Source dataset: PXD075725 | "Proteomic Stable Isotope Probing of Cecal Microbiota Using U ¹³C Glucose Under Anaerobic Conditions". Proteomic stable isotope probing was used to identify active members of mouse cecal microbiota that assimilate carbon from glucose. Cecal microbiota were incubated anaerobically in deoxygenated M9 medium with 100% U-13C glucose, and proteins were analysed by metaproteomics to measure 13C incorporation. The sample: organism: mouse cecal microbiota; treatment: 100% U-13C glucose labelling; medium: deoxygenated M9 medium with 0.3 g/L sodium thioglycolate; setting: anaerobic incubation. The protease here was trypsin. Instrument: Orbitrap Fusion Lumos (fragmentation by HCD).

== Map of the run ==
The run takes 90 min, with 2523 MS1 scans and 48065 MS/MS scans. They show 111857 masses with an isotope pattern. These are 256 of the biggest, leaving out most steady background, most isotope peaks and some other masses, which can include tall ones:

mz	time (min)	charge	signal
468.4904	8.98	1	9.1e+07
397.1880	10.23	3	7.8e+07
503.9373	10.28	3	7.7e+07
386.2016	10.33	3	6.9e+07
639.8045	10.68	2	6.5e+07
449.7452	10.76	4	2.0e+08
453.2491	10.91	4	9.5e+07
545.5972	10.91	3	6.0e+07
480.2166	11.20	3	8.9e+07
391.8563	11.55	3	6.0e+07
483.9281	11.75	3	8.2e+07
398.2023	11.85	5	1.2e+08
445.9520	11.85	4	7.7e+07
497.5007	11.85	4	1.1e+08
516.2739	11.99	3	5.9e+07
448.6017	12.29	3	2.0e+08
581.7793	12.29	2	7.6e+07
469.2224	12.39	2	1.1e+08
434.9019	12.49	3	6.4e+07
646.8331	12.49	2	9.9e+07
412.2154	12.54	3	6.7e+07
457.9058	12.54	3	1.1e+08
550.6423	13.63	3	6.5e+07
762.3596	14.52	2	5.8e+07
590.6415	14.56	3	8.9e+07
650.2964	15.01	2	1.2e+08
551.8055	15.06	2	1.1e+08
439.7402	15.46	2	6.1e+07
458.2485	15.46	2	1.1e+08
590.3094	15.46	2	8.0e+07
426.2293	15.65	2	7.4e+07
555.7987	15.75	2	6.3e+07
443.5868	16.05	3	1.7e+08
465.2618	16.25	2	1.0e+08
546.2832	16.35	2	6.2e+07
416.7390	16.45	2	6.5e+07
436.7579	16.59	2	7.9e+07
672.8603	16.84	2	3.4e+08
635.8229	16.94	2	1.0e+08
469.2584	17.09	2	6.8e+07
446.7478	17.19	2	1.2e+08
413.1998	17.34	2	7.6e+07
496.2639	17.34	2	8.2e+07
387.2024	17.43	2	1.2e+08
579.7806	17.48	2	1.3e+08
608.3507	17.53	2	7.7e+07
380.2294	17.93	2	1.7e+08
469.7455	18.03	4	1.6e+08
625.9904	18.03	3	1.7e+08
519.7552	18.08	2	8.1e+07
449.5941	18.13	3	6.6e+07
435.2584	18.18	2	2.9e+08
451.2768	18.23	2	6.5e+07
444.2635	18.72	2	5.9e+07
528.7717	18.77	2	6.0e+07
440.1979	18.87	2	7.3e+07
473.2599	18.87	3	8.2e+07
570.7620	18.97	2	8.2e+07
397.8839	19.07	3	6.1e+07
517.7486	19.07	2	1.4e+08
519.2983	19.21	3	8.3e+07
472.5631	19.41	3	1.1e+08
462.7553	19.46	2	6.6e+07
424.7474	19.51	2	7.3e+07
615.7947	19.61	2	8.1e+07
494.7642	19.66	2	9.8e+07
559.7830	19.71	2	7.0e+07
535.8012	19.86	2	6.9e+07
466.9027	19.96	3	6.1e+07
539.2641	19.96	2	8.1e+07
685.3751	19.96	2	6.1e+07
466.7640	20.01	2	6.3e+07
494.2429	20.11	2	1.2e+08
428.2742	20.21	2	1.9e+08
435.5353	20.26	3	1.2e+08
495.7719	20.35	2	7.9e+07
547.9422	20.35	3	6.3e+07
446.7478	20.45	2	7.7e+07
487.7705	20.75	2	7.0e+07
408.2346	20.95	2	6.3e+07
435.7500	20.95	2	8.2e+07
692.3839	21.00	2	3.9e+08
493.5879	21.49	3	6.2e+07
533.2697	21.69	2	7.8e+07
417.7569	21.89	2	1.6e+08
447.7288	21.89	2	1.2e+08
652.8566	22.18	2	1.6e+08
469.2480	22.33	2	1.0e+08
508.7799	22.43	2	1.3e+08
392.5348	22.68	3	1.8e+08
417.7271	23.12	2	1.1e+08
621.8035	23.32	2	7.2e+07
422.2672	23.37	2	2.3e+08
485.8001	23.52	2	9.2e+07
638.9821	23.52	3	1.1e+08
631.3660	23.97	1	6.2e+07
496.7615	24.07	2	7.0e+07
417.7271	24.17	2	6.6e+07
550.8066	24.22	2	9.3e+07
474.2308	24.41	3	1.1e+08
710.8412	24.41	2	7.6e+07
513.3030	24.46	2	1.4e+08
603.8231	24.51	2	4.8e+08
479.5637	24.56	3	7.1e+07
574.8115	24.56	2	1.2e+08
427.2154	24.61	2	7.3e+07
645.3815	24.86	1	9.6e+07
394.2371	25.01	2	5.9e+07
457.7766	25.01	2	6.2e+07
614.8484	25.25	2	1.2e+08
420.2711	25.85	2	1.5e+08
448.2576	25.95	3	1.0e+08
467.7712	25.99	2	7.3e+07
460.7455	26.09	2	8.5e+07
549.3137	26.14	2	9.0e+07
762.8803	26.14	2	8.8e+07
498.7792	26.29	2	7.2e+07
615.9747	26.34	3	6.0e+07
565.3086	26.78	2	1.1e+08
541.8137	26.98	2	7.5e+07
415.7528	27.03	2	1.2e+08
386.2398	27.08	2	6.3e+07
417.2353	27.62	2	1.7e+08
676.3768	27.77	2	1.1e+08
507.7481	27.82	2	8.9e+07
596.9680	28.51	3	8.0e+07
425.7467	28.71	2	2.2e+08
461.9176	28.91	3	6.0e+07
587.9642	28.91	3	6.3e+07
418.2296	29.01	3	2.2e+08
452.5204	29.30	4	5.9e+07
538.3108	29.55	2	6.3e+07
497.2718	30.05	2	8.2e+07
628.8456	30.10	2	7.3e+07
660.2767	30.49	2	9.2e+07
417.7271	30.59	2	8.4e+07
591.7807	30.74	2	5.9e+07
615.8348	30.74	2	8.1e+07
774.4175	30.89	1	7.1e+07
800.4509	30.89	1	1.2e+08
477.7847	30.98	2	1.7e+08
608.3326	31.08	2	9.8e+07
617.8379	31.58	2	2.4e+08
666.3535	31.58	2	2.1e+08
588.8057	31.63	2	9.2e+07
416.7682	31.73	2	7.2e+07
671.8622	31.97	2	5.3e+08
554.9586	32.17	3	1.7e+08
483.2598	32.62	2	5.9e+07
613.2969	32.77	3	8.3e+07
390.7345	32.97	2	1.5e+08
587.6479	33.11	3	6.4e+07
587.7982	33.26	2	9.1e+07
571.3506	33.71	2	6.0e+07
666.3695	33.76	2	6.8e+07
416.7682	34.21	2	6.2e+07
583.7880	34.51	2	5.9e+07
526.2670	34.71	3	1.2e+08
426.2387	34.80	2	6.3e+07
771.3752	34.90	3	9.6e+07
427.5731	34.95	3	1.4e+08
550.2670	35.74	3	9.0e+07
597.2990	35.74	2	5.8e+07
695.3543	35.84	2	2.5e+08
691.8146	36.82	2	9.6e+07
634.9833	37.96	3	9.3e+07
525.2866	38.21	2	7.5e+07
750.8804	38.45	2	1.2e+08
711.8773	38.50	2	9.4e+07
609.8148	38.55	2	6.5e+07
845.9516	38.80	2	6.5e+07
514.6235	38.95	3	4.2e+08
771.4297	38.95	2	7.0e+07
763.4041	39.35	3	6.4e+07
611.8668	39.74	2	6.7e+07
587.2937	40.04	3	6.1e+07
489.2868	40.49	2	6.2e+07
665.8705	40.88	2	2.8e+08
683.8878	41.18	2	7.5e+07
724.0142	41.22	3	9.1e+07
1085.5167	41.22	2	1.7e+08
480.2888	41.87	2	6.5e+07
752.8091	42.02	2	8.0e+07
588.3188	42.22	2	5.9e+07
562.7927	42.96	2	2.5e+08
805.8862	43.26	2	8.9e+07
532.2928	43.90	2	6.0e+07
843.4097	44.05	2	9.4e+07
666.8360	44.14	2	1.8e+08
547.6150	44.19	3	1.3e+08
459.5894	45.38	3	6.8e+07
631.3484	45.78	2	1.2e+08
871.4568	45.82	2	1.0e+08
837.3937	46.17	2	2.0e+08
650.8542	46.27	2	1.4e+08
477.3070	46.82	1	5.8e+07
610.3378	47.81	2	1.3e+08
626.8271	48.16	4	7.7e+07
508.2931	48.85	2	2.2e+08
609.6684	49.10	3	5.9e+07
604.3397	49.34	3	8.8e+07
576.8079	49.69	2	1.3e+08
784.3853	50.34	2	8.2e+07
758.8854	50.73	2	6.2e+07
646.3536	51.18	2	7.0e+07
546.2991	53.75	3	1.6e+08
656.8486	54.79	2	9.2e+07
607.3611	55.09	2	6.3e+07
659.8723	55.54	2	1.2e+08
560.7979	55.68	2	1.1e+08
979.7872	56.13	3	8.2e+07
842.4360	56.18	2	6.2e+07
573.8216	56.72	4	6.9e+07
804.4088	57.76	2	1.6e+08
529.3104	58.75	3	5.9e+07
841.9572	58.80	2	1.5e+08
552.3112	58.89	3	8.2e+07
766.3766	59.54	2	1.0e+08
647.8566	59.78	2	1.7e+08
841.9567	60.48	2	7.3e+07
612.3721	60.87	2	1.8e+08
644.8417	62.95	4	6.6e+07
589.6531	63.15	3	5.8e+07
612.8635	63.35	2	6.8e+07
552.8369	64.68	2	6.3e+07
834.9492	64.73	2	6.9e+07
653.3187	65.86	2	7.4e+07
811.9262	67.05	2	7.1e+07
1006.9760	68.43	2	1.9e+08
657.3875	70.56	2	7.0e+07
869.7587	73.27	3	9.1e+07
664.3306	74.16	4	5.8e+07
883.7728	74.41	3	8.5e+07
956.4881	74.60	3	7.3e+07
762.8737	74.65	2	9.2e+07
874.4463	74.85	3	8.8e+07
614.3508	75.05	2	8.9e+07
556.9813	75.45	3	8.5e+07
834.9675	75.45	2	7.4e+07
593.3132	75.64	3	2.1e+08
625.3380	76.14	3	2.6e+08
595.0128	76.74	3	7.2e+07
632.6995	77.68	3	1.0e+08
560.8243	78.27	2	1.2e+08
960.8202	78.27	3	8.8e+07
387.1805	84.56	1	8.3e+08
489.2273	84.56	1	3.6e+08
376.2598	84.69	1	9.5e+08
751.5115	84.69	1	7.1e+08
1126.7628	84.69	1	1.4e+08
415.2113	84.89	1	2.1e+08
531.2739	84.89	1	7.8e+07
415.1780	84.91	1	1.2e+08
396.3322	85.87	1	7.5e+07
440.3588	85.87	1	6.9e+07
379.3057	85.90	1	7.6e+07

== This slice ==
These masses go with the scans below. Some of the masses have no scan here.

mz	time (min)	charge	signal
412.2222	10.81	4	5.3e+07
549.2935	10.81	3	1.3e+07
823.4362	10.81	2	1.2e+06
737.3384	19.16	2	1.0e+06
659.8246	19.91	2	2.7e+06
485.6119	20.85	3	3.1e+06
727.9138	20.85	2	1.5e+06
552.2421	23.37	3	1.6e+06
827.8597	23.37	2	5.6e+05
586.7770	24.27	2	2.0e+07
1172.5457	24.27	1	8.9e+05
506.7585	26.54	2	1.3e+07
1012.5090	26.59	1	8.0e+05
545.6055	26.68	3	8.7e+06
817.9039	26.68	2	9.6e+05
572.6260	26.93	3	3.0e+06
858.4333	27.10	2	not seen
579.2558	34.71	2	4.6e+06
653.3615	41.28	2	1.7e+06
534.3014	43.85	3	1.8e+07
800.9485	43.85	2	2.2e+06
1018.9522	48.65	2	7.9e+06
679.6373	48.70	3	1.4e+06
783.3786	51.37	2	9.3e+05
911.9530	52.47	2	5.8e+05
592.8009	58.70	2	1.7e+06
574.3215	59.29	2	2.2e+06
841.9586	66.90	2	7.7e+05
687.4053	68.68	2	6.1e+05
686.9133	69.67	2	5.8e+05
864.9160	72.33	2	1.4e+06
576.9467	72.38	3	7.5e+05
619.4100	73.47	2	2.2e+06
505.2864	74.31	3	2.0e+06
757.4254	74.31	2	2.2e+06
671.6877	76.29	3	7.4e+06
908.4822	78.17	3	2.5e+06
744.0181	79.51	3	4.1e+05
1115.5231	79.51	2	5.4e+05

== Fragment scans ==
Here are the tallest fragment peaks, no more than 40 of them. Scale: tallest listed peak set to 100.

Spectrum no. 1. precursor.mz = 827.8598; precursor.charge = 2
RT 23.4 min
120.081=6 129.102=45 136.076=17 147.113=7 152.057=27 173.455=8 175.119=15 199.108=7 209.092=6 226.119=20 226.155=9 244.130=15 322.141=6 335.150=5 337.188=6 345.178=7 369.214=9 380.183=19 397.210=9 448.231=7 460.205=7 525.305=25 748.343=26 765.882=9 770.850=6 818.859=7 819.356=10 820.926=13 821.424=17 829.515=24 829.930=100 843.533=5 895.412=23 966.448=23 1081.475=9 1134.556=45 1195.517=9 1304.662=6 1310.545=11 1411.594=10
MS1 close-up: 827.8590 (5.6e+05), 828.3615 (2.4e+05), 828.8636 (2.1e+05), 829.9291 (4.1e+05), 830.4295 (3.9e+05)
Marked peaks:
175.119	y_1 +R
335.150	y_2 +C[Carbamidomethyl]
448.231	y_3 +L
748.343	y_6 +GNE
895.412	y_7 +F
966.448	y_8 +A
1081.475	y_9 +D
1195.517	y_10 +N
1310.545	y_11 +D
1411.594	y_12 +T
244.130	b_2 +DK
345.178	b_3 +T
460.205	b_4 +D
226.119	b_2-18
818.859	precursor-18^2+
819.356	precursor-17^2+
120.081	Imm-F
Call: DKTDNDAFGNELC[Carbamidomethyl]R
Confidence: 0.99
Close rivals: nothing close

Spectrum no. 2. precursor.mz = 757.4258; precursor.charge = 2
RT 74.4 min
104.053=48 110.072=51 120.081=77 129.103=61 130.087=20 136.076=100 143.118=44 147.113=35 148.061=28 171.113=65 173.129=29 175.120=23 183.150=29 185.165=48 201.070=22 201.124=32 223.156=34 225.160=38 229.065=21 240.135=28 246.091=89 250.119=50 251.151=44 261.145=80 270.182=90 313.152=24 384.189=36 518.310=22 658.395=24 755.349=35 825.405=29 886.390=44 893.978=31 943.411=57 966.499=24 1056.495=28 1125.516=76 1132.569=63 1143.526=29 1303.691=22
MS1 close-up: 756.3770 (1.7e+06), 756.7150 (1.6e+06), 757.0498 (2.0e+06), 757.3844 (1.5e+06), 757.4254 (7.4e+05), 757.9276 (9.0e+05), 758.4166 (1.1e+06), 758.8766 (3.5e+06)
Marked peaks:
147.113	y_1 +K
966.499	y_8
251.151	b_2 +HL
129.103	y_1-18
130.087	y_1-17
223.156	a_2
104.053	Imm-M
110.072	Imm-H
136.076	Imm-Y
Call: HLALLPYVTDLMK
Confidence: 0.90
Close rivals: nothing close

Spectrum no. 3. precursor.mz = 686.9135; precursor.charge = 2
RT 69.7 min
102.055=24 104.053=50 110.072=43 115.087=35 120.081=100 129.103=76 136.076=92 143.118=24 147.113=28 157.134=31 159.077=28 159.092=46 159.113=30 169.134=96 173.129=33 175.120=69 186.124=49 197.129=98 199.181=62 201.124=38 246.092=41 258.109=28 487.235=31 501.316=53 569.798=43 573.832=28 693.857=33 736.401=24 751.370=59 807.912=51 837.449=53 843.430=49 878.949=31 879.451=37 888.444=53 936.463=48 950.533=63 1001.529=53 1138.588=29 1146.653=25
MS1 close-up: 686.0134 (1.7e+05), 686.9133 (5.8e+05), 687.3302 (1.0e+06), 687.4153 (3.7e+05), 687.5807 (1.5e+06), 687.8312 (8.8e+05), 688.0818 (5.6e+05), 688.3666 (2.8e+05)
Marked peaks:
147.113	y_1 +K
736.401	y_7
837.449	y_8 +T
950.533	y_9 +I
1146.653	y_11 +PV
573.832	y_11^2+
129.103	y_1-18
199.181	a_2
120.081	Imm-F
Call: LIPVITFANGLSK
Confidence: 0.90
Close rivals: nothing close

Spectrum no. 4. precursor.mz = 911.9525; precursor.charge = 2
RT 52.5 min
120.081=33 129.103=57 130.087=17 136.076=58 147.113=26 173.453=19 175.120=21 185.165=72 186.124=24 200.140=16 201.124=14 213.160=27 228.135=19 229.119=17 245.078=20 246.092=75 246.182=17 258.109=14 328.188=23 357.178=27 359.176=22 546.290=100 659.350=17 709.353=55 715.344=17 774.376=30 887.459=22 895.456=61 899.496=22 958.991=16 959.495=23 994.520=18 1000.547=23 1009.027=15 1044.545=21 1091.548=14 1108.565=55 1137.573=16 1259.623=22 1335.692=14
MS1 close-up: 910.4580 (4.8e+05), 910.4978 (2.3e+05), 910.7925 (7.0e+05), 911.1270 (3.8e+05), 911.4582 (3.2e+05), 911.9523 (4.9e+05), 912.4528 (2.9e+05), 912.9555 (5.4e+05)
Marked peaks:
147.113	y_1 +K
546.290	y_5
709.353	y_6 +Y
895.456	y_8 +SV
994.520	y_9 +V
1108.565	y_10 +N
1335.692	y_12 +NI
246.092	b_2 +MN
359.176	b_3 +I
715.344	b_6 +ENI
129.103	y_1-18
130.087	y_1-17
1091.548	y_10-17
659.350	y_12-18^2+
1259.623	b_11-18
200.140	internal NI-28
228.135	internal NI
357.178	internal NIE
136.076	Imm-Y
Call: MNIENINVSVYPNSTK
Confidence: 0.99
Close rivals: nothing close

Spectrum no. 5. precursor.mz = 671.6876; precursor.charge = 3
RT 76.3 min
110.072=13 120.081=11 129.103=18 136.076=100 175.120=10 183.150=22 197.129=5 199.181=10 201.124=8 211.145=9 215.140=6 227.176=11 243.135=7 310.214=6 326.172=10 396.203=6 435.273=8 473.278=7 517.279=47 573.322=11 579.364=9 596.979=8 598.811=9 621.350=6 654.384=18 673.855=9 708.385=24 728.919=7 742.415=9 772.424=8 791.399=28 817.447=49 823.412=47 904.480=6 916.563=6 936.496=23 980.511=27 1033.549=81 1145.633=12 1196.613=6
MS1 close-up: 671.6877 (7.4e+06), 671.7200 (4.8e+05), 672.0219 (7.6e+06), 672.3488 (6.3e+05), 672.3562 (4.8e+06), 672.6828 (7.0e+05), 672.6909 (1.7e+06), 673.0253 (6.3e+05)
Marked peaks:
175.120	y_1 +R
435.273	y_3 +FI
621.350	y_4 +W
708.385	y_5 +S
823.412	y_6 +D
936.496	y_7 +L
1033.549	y_8 +P
517.279	y_8^2+
1196.613	y_9 +Y
598.811	y_9^2+
654.384	b_6
817.447	b_7 +Y
980.511	b_8 +Y
183.150	internal PL-28
197.129	internal PV
211.145	internal PL
310.214	internal PVL
326.172	internal PLD
473.278	internal PVLY
120.081	Imm-F
136.076	Imm-Y
Call: TDKPVLYYPLDSWFIR
Confidence: 0.99
Close rivals: nothing close

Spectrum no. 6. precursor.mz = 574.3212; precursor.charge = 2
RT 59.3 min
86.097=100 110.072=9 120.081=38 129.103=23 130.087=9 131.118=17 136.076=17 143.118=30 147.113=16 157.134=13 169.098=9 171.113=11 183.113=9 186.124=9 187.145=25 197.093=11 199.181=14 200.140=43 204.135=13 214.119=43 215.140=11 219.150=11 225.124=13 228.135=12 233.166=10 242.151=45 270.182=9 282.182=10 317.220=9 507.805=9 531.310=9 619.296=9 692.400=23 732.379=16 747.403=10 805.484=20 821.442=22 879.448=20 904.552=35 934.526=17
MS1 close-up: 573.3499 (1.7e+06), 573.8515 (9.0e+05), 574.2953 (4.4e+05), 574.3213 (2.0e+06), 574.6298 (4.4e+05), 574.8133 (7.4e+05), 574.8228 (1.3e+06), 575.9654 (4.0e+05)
Marked peaks:
147.113	y_1 +K
204.135	y_2 +G
317.220	y_3 +I
692.400	y_6 +FDI
821.442	y_7 +E
934.526	y_8 +I
214.119	b_2 +VN
129.103	y_1-18
130.087	y_1-17
197.093	b_2-17
186.124	a_2
86.097	Imm-L/I
120.081	Imm-F
Call: VNIEFDIIGK
Confidence: 0.99
Close rivals: nothing close

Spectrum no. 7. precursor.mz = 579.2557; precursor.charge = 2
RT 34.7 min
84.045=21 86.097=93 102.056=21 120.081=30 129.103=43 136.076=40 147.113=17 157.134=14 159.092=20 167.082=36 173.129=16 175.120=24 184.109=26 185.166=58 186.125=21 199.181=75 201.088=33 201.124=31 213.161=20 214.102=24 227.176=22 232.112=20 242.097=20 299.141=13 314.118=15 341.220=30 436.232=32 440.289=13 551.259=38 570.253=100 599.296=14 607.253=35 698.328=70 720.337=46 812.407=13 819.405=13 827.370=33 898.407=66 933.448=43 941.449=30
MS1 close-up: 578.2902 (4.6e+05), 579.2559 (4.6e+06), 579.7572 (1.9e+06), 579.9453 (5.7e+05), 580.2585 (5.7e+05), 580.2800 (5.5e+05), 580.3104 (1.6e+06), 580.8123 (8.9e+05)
Marked peaks:
175.120	y_1 +R
436.232	y_3 +NF
551.259	y_4 +D
698.328	y_5 +F
827.370	y_6 +E
898.407	y_7 +A
607.253	b_5
242.097	b_2-18
314.118	b_3-17
232.112	a_2
570.253	precursor-18^2+
84.045	Imm-E-18
102.056	Imm-E
120.081	Imm-F
Call: QMAEFDNFR
Confidence: 0.99
Close rivals: nothing close

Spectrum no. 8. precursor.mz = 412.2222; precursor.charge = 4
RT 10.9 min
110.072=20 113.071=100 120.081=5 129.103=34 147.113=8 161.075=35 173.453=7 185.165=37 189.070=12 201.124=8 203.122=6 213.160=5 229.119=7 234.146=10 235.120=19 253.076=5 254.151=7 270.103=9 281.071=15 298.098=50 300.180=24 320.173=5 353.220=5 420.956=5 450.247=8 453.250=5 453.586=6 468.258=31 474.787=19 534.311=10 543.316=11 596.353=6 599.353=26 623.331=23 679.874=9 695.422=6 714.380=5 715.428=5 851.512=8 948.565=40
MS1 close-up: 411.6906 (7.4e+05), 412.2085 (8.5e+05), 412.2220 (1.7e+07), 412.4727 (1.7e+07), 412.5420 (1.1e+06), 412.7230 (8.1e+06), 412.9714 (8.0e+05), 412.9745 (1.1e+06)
Marked peaks:
147.113	y_1 +K
234.146	y_2 +S
468.258	y_4 +PH
596.353	y_5 +K
695.422	y_6 +V
851.512	y_8 +GV
948.565	y_9 +P
474.787	y_9^2+
543.316	y_10^2+ +H
623.331	y_11^2+ +C[Carbamidomethyl]
679.874	y_12^2+ +I
453.586	y_12^3+
189.070	b_2 +GM
129.103	y_1-18
450.247	y_4-18
534.311	y_10-18^2+
161.075	a_2
254.151	internal PGV
353.220	internal PGVV
110.072	Imm-H
Call: GMVIC[Carbamidomethyl]HPGVVKPHSK
Confidence: 0.99
Close rivals: nothing close

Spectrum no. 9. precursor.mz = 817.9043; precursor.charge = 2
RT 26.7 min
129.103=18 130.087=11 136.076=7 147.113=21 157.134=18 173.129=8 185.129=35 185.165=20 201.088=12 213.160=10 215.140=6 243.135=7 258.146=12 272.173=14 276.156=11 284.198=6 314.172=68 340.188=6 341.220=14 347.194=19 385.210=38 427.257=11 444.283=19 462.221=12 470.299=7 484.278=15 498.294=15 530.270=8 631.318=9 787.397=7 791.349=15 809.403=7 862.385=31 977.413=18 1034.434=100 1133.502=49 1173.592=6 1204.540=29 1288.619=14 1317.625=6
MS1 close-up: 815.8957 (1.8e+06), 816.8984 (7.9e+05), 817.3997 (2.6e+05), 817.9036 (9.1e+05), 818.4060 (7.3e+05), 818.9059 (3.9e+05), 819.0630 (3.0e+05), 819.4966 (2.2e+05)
Marked peaks:
147.113	y_1 +K
276.156	y_2 +E
347.194	y_3 +A
462.221	y_4 +D
213.160	b_2 +VL
787.397	b_7
1173.592	b_10 +WTV
1288.619	b_11 +D
129.103	y_1-18
130.087	y_1-17
258.146	y_2-18
185.165	a_2
Call: VLSTDRDWTVDAEK
Confidence: 0.90
Close rivals: nothing close

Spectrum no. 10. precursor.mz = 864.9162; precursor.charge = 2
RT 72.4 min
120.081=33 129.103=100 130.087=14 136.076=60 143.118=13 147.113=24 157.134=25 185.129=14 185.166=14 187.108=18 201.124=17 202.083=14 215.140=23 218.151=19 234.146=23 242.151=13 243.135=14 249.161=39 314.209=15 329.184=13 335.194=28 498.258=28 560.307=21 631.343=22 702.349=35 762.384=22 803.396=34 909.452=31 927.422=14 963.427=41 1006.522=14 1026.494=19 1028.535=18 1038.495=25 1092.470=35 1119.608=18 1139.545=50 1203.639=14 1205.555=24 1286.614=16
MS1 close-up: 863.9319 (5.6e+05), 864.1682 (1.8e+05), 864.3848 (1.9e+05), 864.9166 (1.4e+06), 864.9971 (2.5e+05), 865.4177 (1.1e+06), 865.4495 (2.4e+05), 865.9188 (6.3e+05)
Marked peaks:
147.113	y_1 +K
218.151	y_2 +A
560.307	y_5 +NEV
631.343	y_6 +A
762.384	y_7 +M
909.452	y_8 +F
1038.495	y_9 +E
1139.545	y_10 +T
1286.614	y_11 +F
242.151	b_3 +AGI
329.184	b_4 +S
129.103	y_1-18
130.087	y_1-17
201.124	y_2-17
120.081	Imm-F
Call: AGISNFTEFMANEVAK
Confidence: 0.99
Close rivals: nothing close

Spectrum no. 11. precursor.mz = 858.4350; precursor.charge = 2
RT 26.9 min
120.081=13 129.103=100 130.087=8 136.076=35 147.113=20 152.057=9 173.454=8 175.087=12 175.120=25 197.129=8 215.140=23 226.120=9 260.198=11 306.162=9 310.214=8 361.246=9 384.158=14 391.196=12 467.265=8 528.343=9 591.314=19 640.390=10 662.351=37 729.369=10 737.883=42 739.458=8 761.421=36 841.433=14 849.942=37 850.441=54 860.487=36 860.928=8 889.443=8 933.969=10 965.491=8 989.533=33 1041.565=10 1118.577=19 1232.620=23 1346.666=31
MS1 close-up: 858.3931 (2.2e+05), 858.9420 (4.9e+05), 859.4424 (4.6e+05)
Marked peaks:
147.113	y_1 +K
260.198	y_2 +L
361.246	y_3 +T
1041.565	y_9
384.158	b_3 +YGY
129.103	y_1-18
130.087	y_1-17
136.076	Imm-Y
Call: YGYYKDHVESITLK
Confidence: 0.90
Close rivals: nothing close
Likely co-fragmented peptide: EIKNNEEVVASLSER [z=2] - y_1 175.120, y_3 391.196, y_5 591.314, y_6 662.351, y_7 761.421, y_8 860.487, y_9 989.533, y_10 1118.577, y_11 1232.620, y_12 1346.666

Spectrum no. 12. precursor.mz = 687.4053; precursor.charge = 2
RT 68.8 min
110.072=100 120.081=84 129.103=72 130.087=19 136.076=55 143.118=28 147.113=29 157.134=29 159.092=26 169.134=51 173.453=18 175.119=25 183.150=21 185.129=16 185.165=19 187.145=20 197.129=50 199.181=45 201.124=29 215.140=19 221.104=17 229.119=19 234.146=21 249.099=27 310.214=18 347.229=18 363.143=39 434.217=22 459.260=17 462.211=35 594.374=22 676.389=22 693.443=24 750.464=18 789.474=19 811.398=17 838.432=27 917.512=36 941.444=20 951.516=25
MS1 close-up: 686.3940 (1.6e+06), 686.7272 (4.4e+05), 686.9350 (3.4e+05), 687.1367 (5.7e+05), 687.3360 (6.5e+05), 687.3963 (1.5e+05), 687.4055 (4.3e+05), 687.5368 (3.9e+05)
Compared with scan 3, the neutral mass is about 0.98 Da heavier. Shared peaks include scan 3's y_1. Moved by the same mass: scan 3's y_8 to 838.432, y_9 to 951.516.
Marked peaks:
147.113	y_1 +K
234.146	y_2 +S
347.229	y_3 +L
838.432	y_8
951.516	y_9 +I
129.103	y_1-18
130.087	y_1-17
199.181	a_2
310.214	internal IPV
120.081	Imm-F
Call: LIPVITFAN[Deamidated]GLSK
Confidence: 0.65
Close rivals: nothing close

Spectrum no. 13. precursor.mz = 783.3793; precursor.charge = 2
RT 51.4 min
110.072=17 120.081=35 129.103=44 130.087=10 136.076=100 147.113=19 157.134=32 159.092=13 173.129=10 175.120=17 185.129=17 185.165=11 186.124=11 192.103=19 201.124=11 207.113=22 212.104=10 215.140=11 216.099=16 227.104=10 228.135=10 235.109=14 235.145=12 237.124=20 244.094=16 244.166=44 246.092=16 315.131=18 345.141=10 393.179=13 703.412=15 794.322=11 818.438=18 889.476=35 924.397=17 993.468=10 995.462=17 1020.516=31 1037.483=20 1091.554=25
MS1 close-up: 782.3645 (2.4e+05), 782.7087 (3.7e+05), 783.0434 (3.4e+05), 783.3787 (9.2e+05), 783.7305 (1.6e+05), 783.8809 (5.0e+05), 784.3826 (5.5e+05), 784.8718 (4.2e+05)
Marked peaks:
147.113	y_1 +K
244.166	y_2 +P
924.397	y_8
1037.483	y_9 +L
185.129	b_2 +AI
129.103	y_1-18
130.087	y_1-17
157.134	a_2
136.076	Imm-Y
Call: AIMNVLYDETGDPK
Confidence: 0.85
Close rivals: nothing close

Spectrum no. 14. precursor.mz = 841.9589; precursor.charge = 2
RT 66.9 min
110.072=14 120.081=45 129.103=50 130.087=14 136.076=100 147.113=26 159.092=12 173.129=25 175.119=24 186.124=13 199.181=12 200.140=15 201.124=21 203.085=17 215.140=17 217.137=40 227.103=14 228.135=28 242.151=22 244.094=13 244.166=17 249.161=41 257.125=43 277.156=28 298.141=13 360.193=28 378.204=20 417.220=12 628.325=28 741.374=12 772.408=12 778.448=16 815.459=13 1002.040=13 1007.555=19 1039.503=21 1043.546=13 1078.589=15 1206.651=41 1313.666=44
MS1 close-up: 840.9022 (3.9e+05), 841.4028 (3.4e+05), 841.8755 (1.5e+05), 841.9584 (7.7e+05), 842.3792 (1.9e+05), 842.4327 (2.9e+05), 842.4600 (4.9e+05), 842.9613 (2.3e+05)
Marked peaks:
147.113	y_1 +K
778.448	y_7
1007.555	y_9 +TQ
1078.589	y_10 +A
1206.651	y_12 +GA
277.156	b_2 +IY
378.204	b_3 +T
129.103	y_1-18
130.087	y_1-17
360.193	b_3-18
249.161	a_2
228.135	internal VGA
242.151	internal GLA
136.076	Imm-Y
Call: IYTVGAATQGLANYLK
Confidence: 0.90
Close rivals: nothing close

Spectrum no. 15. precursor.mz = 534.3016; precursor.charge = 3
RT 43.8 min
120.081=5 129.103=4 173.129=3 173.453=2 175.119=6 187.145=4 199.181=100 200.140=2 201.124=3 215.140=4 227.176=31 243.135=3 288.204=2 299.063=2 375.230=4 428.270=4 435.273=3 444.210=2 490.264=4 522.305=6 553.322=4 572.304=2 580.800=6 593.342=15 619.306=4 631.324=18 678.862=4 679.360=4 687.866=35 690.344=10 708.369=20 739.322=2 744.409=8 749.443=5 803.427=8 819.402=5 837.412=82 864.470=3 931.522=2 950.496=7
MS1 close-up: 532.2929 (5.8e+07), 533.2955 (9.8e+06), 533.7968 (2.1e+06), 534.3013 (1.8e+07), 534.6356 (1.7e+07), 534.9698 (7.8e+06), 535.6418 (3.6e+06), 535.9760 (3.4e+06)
Marked peaks:
175.119	y_1 +R
490.264	y_4 +DIS
619.306	y_5 +E
690.344	y_6 +A
803.427	y_7 +L
931.522	y_8 +K
580.800	y_10^2+ +ND
631.324	y_11^2+ +T
687.866	y_12^2+ +L
744.409	y_13^2+ +L
227.176	b_2 +LL
678.862	y_12-18^2+
679.360	y_12-17^2+
199.181	a_2
173.129	internal IS-28
187.145	internal LT-28
201.124	internal IS
215.140	internal LT
444.210	internal LTND
Call: LLLTNDKLAEDISR
Confidence: 0.99
Close rivals: nothing close

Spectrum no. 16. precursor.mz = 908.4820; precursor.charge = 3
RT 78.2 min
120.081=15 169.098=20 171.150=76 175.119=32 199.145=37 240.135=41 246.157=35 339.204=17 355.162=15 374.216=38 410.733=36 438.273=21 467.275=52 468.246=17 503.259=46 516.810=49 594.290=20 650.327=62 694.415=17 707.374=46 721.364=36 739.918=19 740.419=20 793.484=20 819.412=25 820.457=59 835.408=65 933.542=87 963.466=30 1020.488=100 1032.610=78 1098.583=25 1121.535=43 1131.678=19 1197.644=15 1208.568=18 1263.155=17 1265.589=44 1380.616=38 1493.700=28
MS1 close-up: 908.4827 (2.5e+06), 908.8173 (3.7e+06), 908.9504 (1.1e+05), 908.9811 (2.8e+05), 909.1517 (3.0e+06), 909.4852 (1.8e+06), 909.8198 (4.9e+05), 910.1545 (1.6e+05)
Marked peaks:
175.119	y_1 +R
246.157	y_2 +A
374.216	y_3 +Q
503.259	y_4 +E
650.327	y_5 +F
721.364	y_6 +A
835.408	y_7 +N
963.466	y_8 +Q
1020.488	y_9 +G
1121.535	y_10 +T
1208.568	y_11 +S
1265.589	y_12 +G
1380.616	y_13 +D
1493.700	y_14 +L
1263.155	y_24^2+
199.145	b_2 +VV
438.273	b_5 +PAA
1131.678	b_11
171.150	a_2
169.098	internal PA
240.135	internal PAA
339.204	internal VPAA
355.162	internal PQE
468.246	internal PQEI
594.290	internal PAAPQE
694.415	internal PQEILL
120.081	Imm-F
Call: VVPAAPQEILLVLDGSTGQNAFEQAR
Confidence: 0.99
Close rivals: nothing close

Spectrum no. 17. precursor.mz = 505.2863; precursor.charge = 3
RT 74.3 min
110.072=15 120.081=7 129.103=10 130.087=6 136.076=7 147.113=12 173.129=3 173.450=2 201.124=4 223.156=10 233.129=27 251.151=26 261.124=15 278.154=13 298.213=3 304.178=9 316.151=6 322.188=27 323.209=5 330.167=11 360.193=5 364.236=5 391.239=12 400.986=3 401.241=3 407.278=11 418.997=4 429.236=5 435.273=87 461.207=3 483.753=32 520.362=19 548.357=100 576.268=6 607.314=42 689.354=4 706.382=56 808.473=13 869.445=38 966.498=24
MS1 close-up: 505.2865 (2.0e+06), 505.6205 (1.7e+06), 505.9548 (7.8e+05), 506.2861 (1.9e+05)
The same neutral mass as scan 2, in a different charge state and at about the same time. The peaks in common include that scan's b_2, y_1 and y_8.
Marked peaks:
147.113	y_1 +K
278.154	y_2 +M
391.239	y_3 +L
607.314	y_5 +TD
706.382	y_6 +V
869.445	y_7 +Y
966.498	y_8 +P
483.753	y_8^2+
251.151	b_2 +HL
322.188	b_3 +A
435.273	b_4 +L
548.357	b_5 +L
323.209	b_6^2+ +P
808.473	b_7 +Y
129.103	y_1-18
130.087	y_1-17
261.124	y_2-17
689.354	y_6-17
304.178	b_3-18
223.156	a_2
407.278	a_4
520.362	a_5
173.129	internal VT-28
201.124	internal VT
298.213	internal LAL
316.151	internal VTD
330.167	internal TDL
360.193	internal PYV
429.236	internal VTDL
461.207	internal TDLM
576.268	internal PYVTD
110.072	Imm-H
136.076	Imm-Y
Call: HLALLPYVTDLMK
Confidence: 0.99
Close rivals: nothing close

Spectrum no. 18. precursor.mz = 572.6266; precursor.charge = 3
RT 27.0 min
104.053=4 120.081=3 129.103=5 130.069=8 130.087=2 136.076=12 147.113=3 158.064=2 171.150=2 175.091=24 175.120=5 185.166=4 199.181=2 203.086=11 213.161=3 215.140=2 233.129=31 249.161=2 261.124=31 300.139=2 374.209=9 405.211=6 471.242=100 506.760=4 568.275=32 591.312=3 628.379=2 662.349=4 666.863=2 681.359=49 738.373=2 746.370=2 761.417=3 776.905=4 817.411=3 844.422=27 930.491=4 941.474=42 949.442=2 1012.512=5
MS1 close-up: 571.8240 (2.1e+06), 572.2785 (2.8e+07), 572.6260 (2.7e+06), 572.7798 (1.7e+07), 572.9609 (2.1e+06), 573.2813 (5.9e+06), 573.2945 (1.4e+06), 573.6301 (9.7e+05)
Marked peaks:
147.113	y_1 +K
666.863	y_11^2+
776.905	y_13^2+ +GY
129.103	y_1-18
130.087	y_1-17
136.076	Imm-Y
Call: YGYYKDHVESITLK
Confidence: 0.60
Close rivals: nothing close
Likely co-fragmented peptide: MAPYIYTER [z=2] - y_1 175.120, b_2 203.086, b_3 300.139, y_3 405.211, y_4 568.275, y_5 681.359, y_6 844.422, y_7 941.474, y_8 1012.512

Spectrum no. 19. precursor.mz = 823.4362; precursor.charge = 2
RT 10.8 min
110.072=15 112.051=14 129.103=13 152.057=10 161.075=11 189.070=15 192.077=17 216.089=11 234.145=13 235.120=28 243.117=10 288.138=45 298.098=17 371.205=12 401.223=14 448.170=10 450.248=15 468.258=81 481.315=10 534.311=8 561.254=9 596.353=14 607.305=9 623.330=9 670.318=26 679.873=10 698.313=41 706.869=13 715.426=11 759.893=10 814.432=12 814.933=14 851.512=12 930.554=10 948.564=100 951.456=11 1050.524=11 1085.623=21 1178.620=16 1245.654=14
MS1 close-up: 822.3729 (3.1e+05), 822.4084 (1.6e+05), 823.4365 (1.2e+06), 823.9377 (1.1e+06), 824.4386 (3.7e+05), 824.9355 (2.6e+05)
Same neutral mass as scan 8, in a different charge state and at about the same time. Shared peaks include scan 8's b_2, y_2, y_4, y_5, y_8, y_9, y_11^2+ and y_12^2+.
Marked peaks:
234.145	y_2 +SK
371.205	y_3 +H
468.258	y_4 +P
596.353	y_5 +K
851.512	y_8 +GVV
948.564	y_9 +P
1085.623	y_10 +H
1245.654	y_11 +C[Carbamidomethyl]
623.330	y_11^2+
679.873	y_12^2+ +I
189.070	b_2 +GM
288.138	b_3 +V
401.223	b_4 +I
561.254	b_5 +C[Carbamidomethyl]
698.313	b_6 +H
951.456	b_9 +PGV
1050.524	b_10 +V
1178.620	b_11 +K
706.869	b_13^2+ +PH
129.103	y_1-18
450.248	y_4-18
930.554	y_9-18
534.311	y_10-18^2+
161.075	a_2
670.318	a_6
814.432	precursor-18^2+
814.933	precursor-17^2+
235.120	internal HP
298.098	internal C[Carbamidomethyl]H
481.315	internal PGVVK
110.072	Imm-H
Call: GMVIC[Carbamidomethyl]HPGVVKPHSK
Confidence: 0.99
Close rivals: nothing close

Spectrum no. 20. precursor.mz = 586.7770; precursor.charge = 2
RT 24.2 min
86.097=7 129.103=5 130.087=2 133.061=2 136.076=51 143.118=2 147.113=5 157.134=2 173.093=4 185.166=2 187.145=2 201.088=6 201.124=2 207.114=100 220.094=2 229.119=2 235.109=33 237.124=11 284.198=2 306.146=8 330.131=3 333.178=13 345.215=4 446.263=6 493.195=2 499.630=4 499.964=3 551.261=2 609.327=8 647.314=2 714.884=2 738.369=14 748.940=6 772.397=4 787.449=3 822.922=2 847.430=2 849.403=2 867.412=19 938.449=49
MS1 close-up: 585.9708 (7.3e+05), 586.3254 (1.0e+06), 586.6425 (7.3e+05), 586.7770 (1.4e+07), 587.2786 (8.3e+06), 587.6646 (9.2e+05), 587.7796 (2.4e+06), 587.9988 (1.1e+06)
Marked peaks:
147.113	y_1 +K
333.178	y_3 +GE
446.263	y_4 +L
609.327	y_5 +Y
738.369	y_6 +E
867.412	y_7 +E
938.449	y_8 +A
551.261	y_9^2+ +Y
235.109	b_2 +AY
306.146	b_3 +A
129.103	y_1-18
130.087	y_1-17
849.403	y_7-18
207.114	a_2
173.093	internal AE-28
201.088	internal AE
330.131	internal AEE
493.195	internal YAEE
86.097	Imm-L/I
136.076	Imm-Y
Call: AYAEEYLGEK
Confidence: 0.99
Close rivals: nothing close

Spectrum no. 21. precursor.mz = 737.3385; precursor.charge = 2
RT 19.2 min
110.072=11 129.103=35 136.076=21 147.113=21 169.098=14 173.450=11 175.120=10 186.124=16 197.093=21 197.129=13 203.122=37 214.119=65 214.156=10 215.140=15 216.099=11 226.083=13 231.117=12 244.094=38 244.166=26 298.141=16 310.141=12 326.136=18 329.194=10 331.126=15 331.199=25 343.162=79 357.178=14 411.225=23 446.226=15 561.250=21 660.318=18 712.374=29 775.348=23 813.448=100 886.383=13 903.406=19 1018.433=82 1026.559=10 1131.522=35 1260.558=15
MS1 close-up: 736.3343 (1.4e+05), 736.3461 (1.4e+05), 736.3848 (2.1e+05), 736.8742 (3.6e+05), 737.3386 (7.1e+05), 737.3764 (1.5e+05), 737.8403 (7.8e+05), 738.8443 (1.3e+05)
Marked peaks:
147.113	y_1 +K
244.166	y_2 +P
331.199	y_3 +S
446.226	y_4 +D
561.250	y_5 +D
660.318	y_6 +V
775.348	y_7 +D
903.406	y_8 +Q
1018.433	y_9 +D
1131.522	y_10 +I
1260.558	y_11 +E
214.119	b_2 +VN
343.162	b_3 +E
129.103	y_1-18
886.383	y_8-17
197.093	b_2-17
326.136	b_3-17
186.124	a_2
216.099	internal NE-28
226.083	internal NE-18
244.094	internal NE
357.178	internal NEI
Call: VNEIDQDVDDSPK
Confidence: 0.99
Close rivals: nothing close

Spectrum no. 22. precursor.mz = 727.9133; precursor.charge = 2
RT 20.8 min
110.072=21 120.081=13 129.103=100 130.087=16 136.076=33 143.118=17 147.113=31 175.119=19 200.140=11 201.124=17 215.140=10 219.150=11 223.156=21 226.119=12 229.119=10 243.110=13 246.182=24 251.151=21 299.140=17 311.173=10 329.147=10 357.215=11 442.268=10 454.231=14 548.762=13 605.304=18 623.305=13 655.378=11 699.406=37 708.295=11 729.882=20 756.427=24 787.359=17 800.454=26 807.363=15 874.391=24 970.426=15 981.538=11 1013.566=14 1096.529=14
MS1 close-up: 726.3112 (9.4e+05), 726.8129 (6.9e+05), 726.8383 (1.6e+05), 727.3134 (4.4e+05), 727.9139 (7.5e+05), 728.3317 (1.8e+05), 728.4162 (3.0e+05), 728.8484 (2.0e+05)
Marked peaks:
147.113	y_1 +K
246.182	y_2 +V
699.406	y_6
800.454	y_7 +T
1013.566	y_9 +NV
200.140	b_2 +KA
442.268	b_4 +LE
655.378	b_6 +NV
756.427	b_7 +T
981.538	b_9 +PQ
129.103	y_1-18
130.087	y_1-17
357.215	y_3-18
454.231	internal PQVE
Call: KALENVTPQVEVK
Confidence: 0.99
Close rivals: nothing close

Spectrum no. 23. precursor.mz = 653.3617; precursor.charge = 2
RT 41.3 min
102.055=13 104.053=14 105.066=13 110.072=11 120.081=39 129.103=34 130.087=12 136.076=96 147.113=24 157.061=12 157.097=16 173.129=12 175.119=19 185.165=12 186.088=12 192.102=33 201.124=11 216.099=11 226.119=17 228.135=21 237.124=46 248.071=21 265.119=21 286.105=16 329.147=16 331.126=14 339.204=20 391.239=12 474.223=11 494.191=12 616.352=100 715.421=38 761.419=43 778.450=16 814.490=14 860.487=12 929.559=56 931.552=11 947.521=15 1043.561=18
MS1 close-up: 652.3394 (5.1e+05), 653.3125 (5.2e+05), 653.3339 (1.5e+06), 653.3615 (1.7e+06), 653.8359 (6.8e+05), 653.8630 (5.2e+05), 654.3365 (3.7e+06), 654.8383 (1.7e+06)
Marked peaks:
147.113	y_1 +K
778.450	y_7
157.097	b_2 +VG
228.135	b_3 +A
130.087	y_1-17
761.419	y_7-17
129.103	a_2
136.076	Imm-Y
Call: VGAATQGLANYLK
Confidence: 0.60
Close rivals: nothing close

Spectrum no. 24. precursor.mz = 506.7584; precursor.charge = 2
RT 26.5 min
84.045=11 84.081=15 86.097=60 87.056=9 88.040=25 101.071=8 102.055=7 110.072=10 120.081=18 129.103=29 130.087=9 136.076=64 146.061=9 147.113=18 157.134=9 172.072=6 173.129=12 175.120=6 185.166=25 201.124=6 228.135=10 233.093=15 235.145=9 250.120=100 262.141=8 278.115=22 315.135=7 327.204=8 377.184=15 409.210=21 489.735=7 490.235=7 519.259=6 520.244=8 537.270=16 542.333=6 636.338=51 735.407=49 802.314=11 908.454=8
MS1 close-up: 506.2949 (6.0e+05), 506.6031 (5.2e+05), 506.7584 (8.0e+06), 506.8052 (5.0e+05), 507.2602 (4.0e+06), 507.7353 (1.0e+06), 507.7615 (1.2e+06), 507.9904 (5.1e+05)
Marked peaks:
147.113	y_1 +K
262.141	y_2 +D
409.210	y_3 +F
537.270	y_4 +Q
636.338	y_5 +V
735.407	y_6 +V
278.115	b_2 +NY
377.184	b_3 +V
129.103	y_1-18
130.087	y_1-17
519.259	y_4-18
520.244	y_4-17
87.056	a_1
250.120	a_2
228.135	internal VQ
327.204	internal VVQ
490.235	internal VQFD
84.045	Imm-Q-17
84.081	Imm-K-17
88.040	Imm-D
101.071	Imm-Q
120.081	Imm-F
136.076	Imm-Y
Call: NYVVQFDK
Confidence: 0.99
Close rivals: nothing close

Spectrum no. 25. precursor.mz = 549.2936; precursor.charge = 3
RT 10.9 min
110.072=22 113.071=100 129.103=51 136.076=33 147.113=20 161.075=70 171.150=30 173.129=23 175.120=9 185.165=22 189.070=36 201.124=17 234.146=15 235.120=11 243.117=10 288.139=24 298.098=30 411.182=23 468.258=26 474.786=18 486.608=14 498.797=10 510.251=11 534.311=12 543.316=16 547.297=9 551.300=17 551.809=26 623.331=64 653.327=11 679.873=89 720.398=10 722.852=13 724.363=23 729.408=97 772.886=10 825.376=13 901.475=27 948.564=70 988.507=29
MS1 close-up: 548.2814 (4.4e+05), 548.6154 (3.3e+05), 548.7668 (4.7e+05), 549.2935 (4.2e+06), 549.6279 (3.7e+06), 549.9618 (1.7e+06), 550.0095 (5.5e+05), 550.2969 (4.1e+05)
The same neutral mass as scan 8, in a different charge state and at about the same time. Recurring here: scan 8's y_1, y_2, y_4, y_9, y_9^2+, y_10^2+, y_11^2+ and y_12^2+.
Marked peaks:
147.113	y_1 +K
234.146	y_2 +S
468.258	y_4 +PH
948.564	y_9
474.786	y_9^2+
543.316	y_10^2+ +H
623.331	y_11^2+ +C[Carbamidomethyl]
679.873	y_12^2+ +I
729.408	y_13^2+ +V
486.608	y_13^3+
189.070	b_2 +GM
288.139	b_3 +V
129.103	y_1-18
534.311	y_10-18^2+
720.398	y_13-18^2+
161.075	a_2
235.120	internal HP
298.098	internal C[Carbamidomethyl]H
411.182	internal IC[Carbamidomethyl]H
510.251	internal VIC[Carbamidomethyl]H
110.072	Imm-H
Call: GMVIC[Carbamidomethyl]HPGVVKPHSK
Confidence: 0.99
Close rivals: nothing close

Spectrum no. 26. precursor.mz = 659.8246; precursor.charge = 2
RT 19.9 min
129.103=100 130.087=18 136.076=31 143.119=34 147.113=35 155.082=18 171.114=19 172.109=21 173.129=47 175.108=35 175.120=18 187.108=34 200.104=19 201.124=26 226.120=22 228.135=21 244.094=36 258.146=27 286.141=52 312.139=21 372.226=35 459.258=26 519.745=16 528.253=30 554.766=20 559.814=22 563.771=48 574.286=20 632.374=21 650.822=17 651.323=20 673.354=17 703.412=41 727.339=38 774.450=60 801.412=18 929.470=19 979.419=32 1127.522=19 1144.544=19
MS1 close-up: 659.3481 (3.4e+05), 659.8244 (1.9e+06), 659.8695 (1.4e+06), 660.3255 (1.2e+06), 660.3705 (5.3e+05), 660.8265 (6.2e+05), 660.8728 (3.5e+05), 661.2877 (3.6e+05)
Marked peaks: nothing assigned
Call: not identified

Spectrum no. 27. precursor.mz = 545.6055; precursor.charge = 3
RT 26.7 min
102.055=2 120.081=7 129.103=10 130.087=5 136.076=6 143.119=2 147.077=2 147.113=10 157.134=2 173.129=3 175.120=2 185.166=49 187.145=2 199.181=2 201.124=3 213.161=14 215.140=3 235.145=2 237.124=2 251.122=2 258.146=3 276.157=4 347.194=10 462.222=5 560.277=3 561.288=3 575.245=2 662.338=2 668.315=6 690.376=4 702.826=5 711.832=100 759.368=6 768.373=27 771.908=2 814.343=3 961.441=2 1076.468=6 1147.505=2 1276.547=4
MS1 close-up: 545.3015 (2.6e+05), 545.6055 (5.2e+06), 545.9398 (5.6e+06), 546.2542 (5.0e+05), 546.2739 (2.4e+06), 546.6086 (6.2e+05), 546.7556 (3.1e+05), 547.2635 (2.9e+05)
The same neutral mass as scan 9, in a different charge state and at about the same time. Recurring here: scan 9's b_2, y_1, y_2, y_3 and y_4.
Marked peaks:
147.113	y_1 +K
276.157	y_2 +E
347.194	y_3 +A
462.222	y_4 +D
561.288	y_5 +V
662.338	y_6 +T
560.277	y_9^2+ +RDW
668.315	y_11^2+ +TD
711.832	y_12^2+ +S
768.373	y_13^2+ +L
213.161	b_2 +VL
129.103	y_1-18
130.087	y_1-17
258.146	y_2-18
702.826	y_12-18^2+
759.368	y_13-18^2+
185.166	a_2
173.129	internal LS-28
201.124	internal LS
102.055	Imm-E
Call: VLSTDRDWTVDAEK
Confidence: 0.99
Close rivals: nothing close

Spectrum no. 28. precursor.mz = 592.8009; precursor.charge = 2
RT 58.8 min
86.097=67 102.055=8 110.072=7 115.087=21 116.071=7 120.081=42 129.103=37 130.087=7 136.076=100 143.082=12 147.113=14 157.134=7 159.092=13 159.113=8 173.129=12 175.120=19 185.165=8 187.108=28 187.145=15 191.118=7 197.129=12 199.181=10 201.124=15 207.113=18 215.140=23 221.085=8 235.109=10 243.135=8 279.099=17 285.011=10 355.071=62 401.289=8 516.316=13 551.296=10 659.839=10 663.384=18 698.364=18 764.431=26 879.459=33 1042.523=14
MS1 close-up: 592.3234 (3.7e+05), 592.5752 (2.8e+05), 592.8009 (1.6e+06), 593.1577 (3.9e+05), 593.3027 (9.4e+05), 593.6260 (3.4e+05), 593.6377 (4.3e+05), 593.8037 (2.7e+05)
Marked peaks:
175.120	y_1 +R
401.289	y_3 +LL
516.316	y_4 +D
663.384	y_5 +F
764.431	y_6 +T
879.459	y_7 +D
1042.523	y_8 +Y
143.082	b_2 +AA
115.087	a_2
207.113	internal AY-28
235.109	internal AY
279.099	internal YD
86.097	Imm-L/I
120.081	Imm-F
136.076	Imm-Y
Call: AAYDTFDLLR
Confidence: 0.99
Close rivals: nothing close

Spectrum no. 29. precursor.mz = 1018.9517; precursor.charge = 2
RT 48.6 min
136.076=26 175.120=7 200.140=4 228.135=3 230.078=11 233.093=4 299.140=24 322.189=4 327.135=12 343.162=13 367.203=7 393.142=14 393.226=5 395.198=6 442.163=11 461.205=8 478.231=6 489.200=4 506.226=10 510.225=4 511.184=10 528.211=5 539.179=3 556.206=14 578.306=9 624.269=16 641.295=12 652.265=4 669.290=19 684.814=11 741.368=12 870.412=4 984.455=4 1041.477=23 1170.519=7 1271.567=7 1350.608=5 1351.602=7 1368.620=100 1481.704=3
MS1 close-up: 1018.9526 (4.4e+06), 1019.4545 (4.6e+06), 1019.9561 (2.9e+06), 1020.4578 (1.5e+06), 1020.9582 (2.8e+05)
Marked peaks:
175.120	y_1 +R
322.189	y_2 +F
393.226	y_3 +A
578.306	y_5 +GQ
741.368	y_6 +Y
870.412	y_7 +E
984.455	y_8 +N
1041.477	y_9 +G
1170.519	y_10 +E
1271.567	y_11 +T
1368.620	y_12 +P
684.814	y_12^2+
1481.704	y_13 +L
327.135	b_2 +YY
442.163	b_3 +D
556.206	b_4 +N
669.290	b_5 +L
1350.608	y_12-18
1351.602	y_12-17
539.179	b_4-17
652.265	b_5-17
299.140	a_2
528.211	a_4
641.295	a_5
200.140	internal NL-28
228.135	internal NL
230.078	internal DN
343.162	internal DNL
393.142	internal YDN
506.226	internal YDNL
136.076	Imm-Y
Call: YYDNLPTEGNEYGQAFR
Confidence: 0.99
Close rivals: nothing close

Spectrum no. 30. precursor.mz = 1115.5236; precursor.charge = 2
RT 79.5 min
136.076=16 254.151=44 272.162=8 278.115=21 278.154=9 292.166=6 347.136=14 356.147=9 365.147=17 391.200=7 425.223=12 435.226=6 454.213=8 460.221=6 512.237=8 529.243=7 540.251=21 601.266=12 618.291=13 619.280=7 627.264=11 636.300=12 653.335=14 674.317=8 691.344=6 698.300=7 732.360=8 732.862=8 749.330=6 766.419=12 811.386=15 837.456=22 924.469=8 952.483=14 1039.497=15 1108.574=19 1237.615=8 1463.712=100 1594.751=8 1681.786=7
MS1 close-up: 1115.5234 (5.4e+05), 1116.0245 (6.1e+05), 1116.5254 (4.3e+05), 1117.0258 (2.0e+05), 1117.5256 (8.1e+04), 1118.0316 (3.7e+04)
Marked peaks:
278.154	y_2 +MK
425.223	y_3 +F
540.251	y_4 +D
653.335	y_5 +I
766.419	y_6 +L
837.456	y_7 +A
952.483	y_8 +D
1108.574	y_10 +GV
1237.615	y_11 +E
1463.712	y_13 +PE
732.360	y_13^2+
1594.751	y_14 +M
1681.786	y_15 +S
272.162	b_3 +ASI
435.226	b_4 +Y
636.300	b_6 +NS
254.151	b_3-18
618.291	b_6-18
619.280	b_6-17
749.330	b_7-18
278.115	internal YN
347.136	internal YNS-18
356.147	internal PEE
365.147	internal YNS
391.200	internal IYN
512.237	internal PEEGV
627.264	internal PEEGVD
136.076	Imm-Y
732.862	y_13^2+ isotope
Call: ASIYNSMPEEGVDALIDFMK
Confidence: 0.99
Close rivals: nothing close

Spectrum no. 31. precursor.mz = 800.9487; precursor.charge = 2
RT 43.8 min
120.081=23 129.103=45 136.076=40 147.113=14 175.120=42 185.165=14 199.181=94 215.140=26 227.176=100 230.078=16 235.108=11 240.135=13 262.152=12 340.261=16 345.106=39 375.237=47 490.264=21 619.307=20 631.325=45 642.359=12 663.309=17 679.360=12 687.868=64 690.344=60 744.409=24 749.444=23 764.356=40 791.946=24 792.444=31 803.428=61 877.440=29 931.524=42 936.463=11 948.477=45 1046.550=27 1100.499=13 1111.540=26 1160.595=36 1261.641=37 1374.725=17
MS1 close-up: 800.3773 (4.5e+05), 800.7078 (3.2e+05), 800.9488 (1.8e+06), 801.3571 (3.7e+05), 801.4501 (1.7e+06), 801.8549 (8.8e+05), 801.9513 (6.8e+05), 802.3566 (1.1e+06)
The same neutral mass as scan 15, at another charge and at about the same time. The peaks in common include that scan's y_4, y_5, y_6, y_7, y_8, y_11^2+, y_12^2+ and y_13^2+.
Marked peaks:
175.120	y_1 +R
262.152	y_2 +S
375.237	y_3 +I
490.264	y_4 +D
619.307	y_5 +E
690.344	y_6 +A
803.428	y_7 +L
931.524	y_8 +K
1046.550	y_9 +D
1160.595	y_10 +N
1261.641	y_11 +T
631.325	y_11^2+
1374.725	y_12 +L
687.868	y_12^2+
744.409	y_13^2+ +L
227.176	b_2 +LL
340.261	b_3 +L
679.360	y_12-17^2+
199.181	a_2
791.946	precursor-18^2+
792.444	precursor-17^2+
215.140	internal LT
Call: LLLTNDKLAEDISR
Confidence: 0.99
Close rivals: nothing close
Likely co-fragmented peptide: DNDFYALTTGQSDR [z=2] - b_2 230.078, b_3 345.106, y_6 663.309, y_7 764.356, y_8 877.440, y_9 948.477, y_10 1111.540

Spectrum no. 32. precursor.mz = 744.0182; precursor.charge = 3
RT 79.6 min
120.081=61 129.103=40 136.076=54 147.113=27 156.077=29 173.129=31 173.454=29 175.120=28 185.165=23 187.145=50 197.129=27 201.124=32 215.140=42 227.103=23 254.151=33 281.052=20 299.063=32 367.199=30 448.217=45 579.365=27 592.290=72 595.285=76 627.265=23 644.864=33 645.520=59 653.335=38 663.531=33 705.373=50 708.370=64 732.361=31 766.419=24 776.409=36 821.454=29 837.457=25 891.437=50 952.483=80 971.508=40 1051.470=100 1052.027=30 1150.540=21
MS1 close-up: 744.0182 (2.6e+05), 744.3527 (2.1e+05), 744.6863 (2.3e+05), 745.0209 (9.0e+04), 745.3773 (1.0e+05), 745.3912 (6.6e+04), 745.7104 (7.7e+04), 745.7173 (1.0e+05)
The same neutral mass as scan 30, at another charge and at about the same time. Shared peaks include that scan's y_5, y_6, y_7, y_8 and y_13^2+.
Marked peaks:
147.113	y_1 +K
653.335	y_5
766.419	y_6 +L
837.457	y_7 +A
952.483	y_8 +D
732.361	y_13^2+
129.103	y_1-18
254.151	b_3-18
627.265	internal PEEGVD
120.081	Imm-F
136.076	Imm-Y
Call: ASIYNSMPEEGVDALIDFMK
Confidence: 0.90
Close rivals: nothing close

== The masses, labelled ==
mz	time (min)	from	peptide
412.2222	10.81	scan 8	GMVIC[Carbamidomethyl]HPGVVKPHSK
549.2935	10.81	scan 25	GMVIC[Carbamidomethyl]HPGVVKPHSK
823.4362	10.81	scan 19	GMVIC[Carbamidomethyl]HPGVVKPHSK
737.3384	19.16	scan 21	VNEIDQDVDDSPK
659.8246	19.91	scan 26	not assigned
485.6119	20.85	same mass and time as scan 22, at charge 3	KALENVTPQVEVK
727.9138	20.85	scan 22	KALENVTPQVEVK
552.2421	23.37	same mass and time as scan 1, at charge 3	DKTDNDAFGNELC[Carbamidomethyl]R
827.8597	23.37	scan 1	DKTDNDAFGNELC[Carbamidomethyl]R
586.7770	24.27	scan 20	AYAEEYLGEK
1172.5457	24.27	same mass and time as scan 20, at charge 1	AYAEEYLGEK
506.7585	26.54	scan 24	NYVVQFDK
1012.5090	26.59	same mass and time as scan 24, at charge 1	NYVVQFDK
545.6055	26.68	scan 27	VLSTDRDWTVDAEK
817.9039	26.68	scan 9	VLSTDRDWTVDAEK
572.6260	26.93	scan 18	YGYYKDHVESITLK (uncertain)
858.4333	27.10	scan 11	YGYYKDHVESITLK
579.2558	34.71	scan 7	QMAEFDNFR
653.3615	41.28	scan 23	VGAATQGLANYLK (uncertain)
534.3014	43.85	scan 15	LLLTNDKLAEDISR
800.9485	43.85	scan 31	LLLTNDKLAEDISR
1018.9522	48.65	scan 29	YYDNLPTEGNEYGQAFR
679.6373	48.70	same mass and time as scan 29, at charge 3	YYDNLPTEGNEYGQAFR
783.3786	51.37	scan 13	AIMNVLYDETGDPK
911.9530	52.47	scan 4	MNIENINVSVYPNSTK
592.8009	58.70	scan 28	AAYDTFDLLR
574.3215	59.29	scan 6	VNIEFDIIGK
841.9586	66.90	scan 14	IYTVGAATQGLANYLK
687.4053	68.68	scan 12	LIPVITFAN[Deamidated]GLSK (uncertain)
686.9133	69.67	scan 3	LIPVITFANGLSK
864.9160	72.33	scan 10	AGISNFTEFMANEVAK
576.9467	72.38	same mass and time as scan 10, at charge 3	AGISNFTEFMANEVAK
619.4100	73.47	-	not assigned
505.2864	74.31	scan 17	HLALLPYVTDLMK
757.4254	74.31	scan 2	HLALLPYVTDLMK
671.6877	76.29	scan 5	TDKPVLYYPLDSWFIR
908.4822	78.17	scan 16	VVPAAPQEILLVLDGSTGQNAFEQAR
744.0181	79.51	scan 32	ASIYNSMPEEGVDALIDFMK
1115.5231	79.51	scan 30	ASIYNSMPEEGVDALIDFMK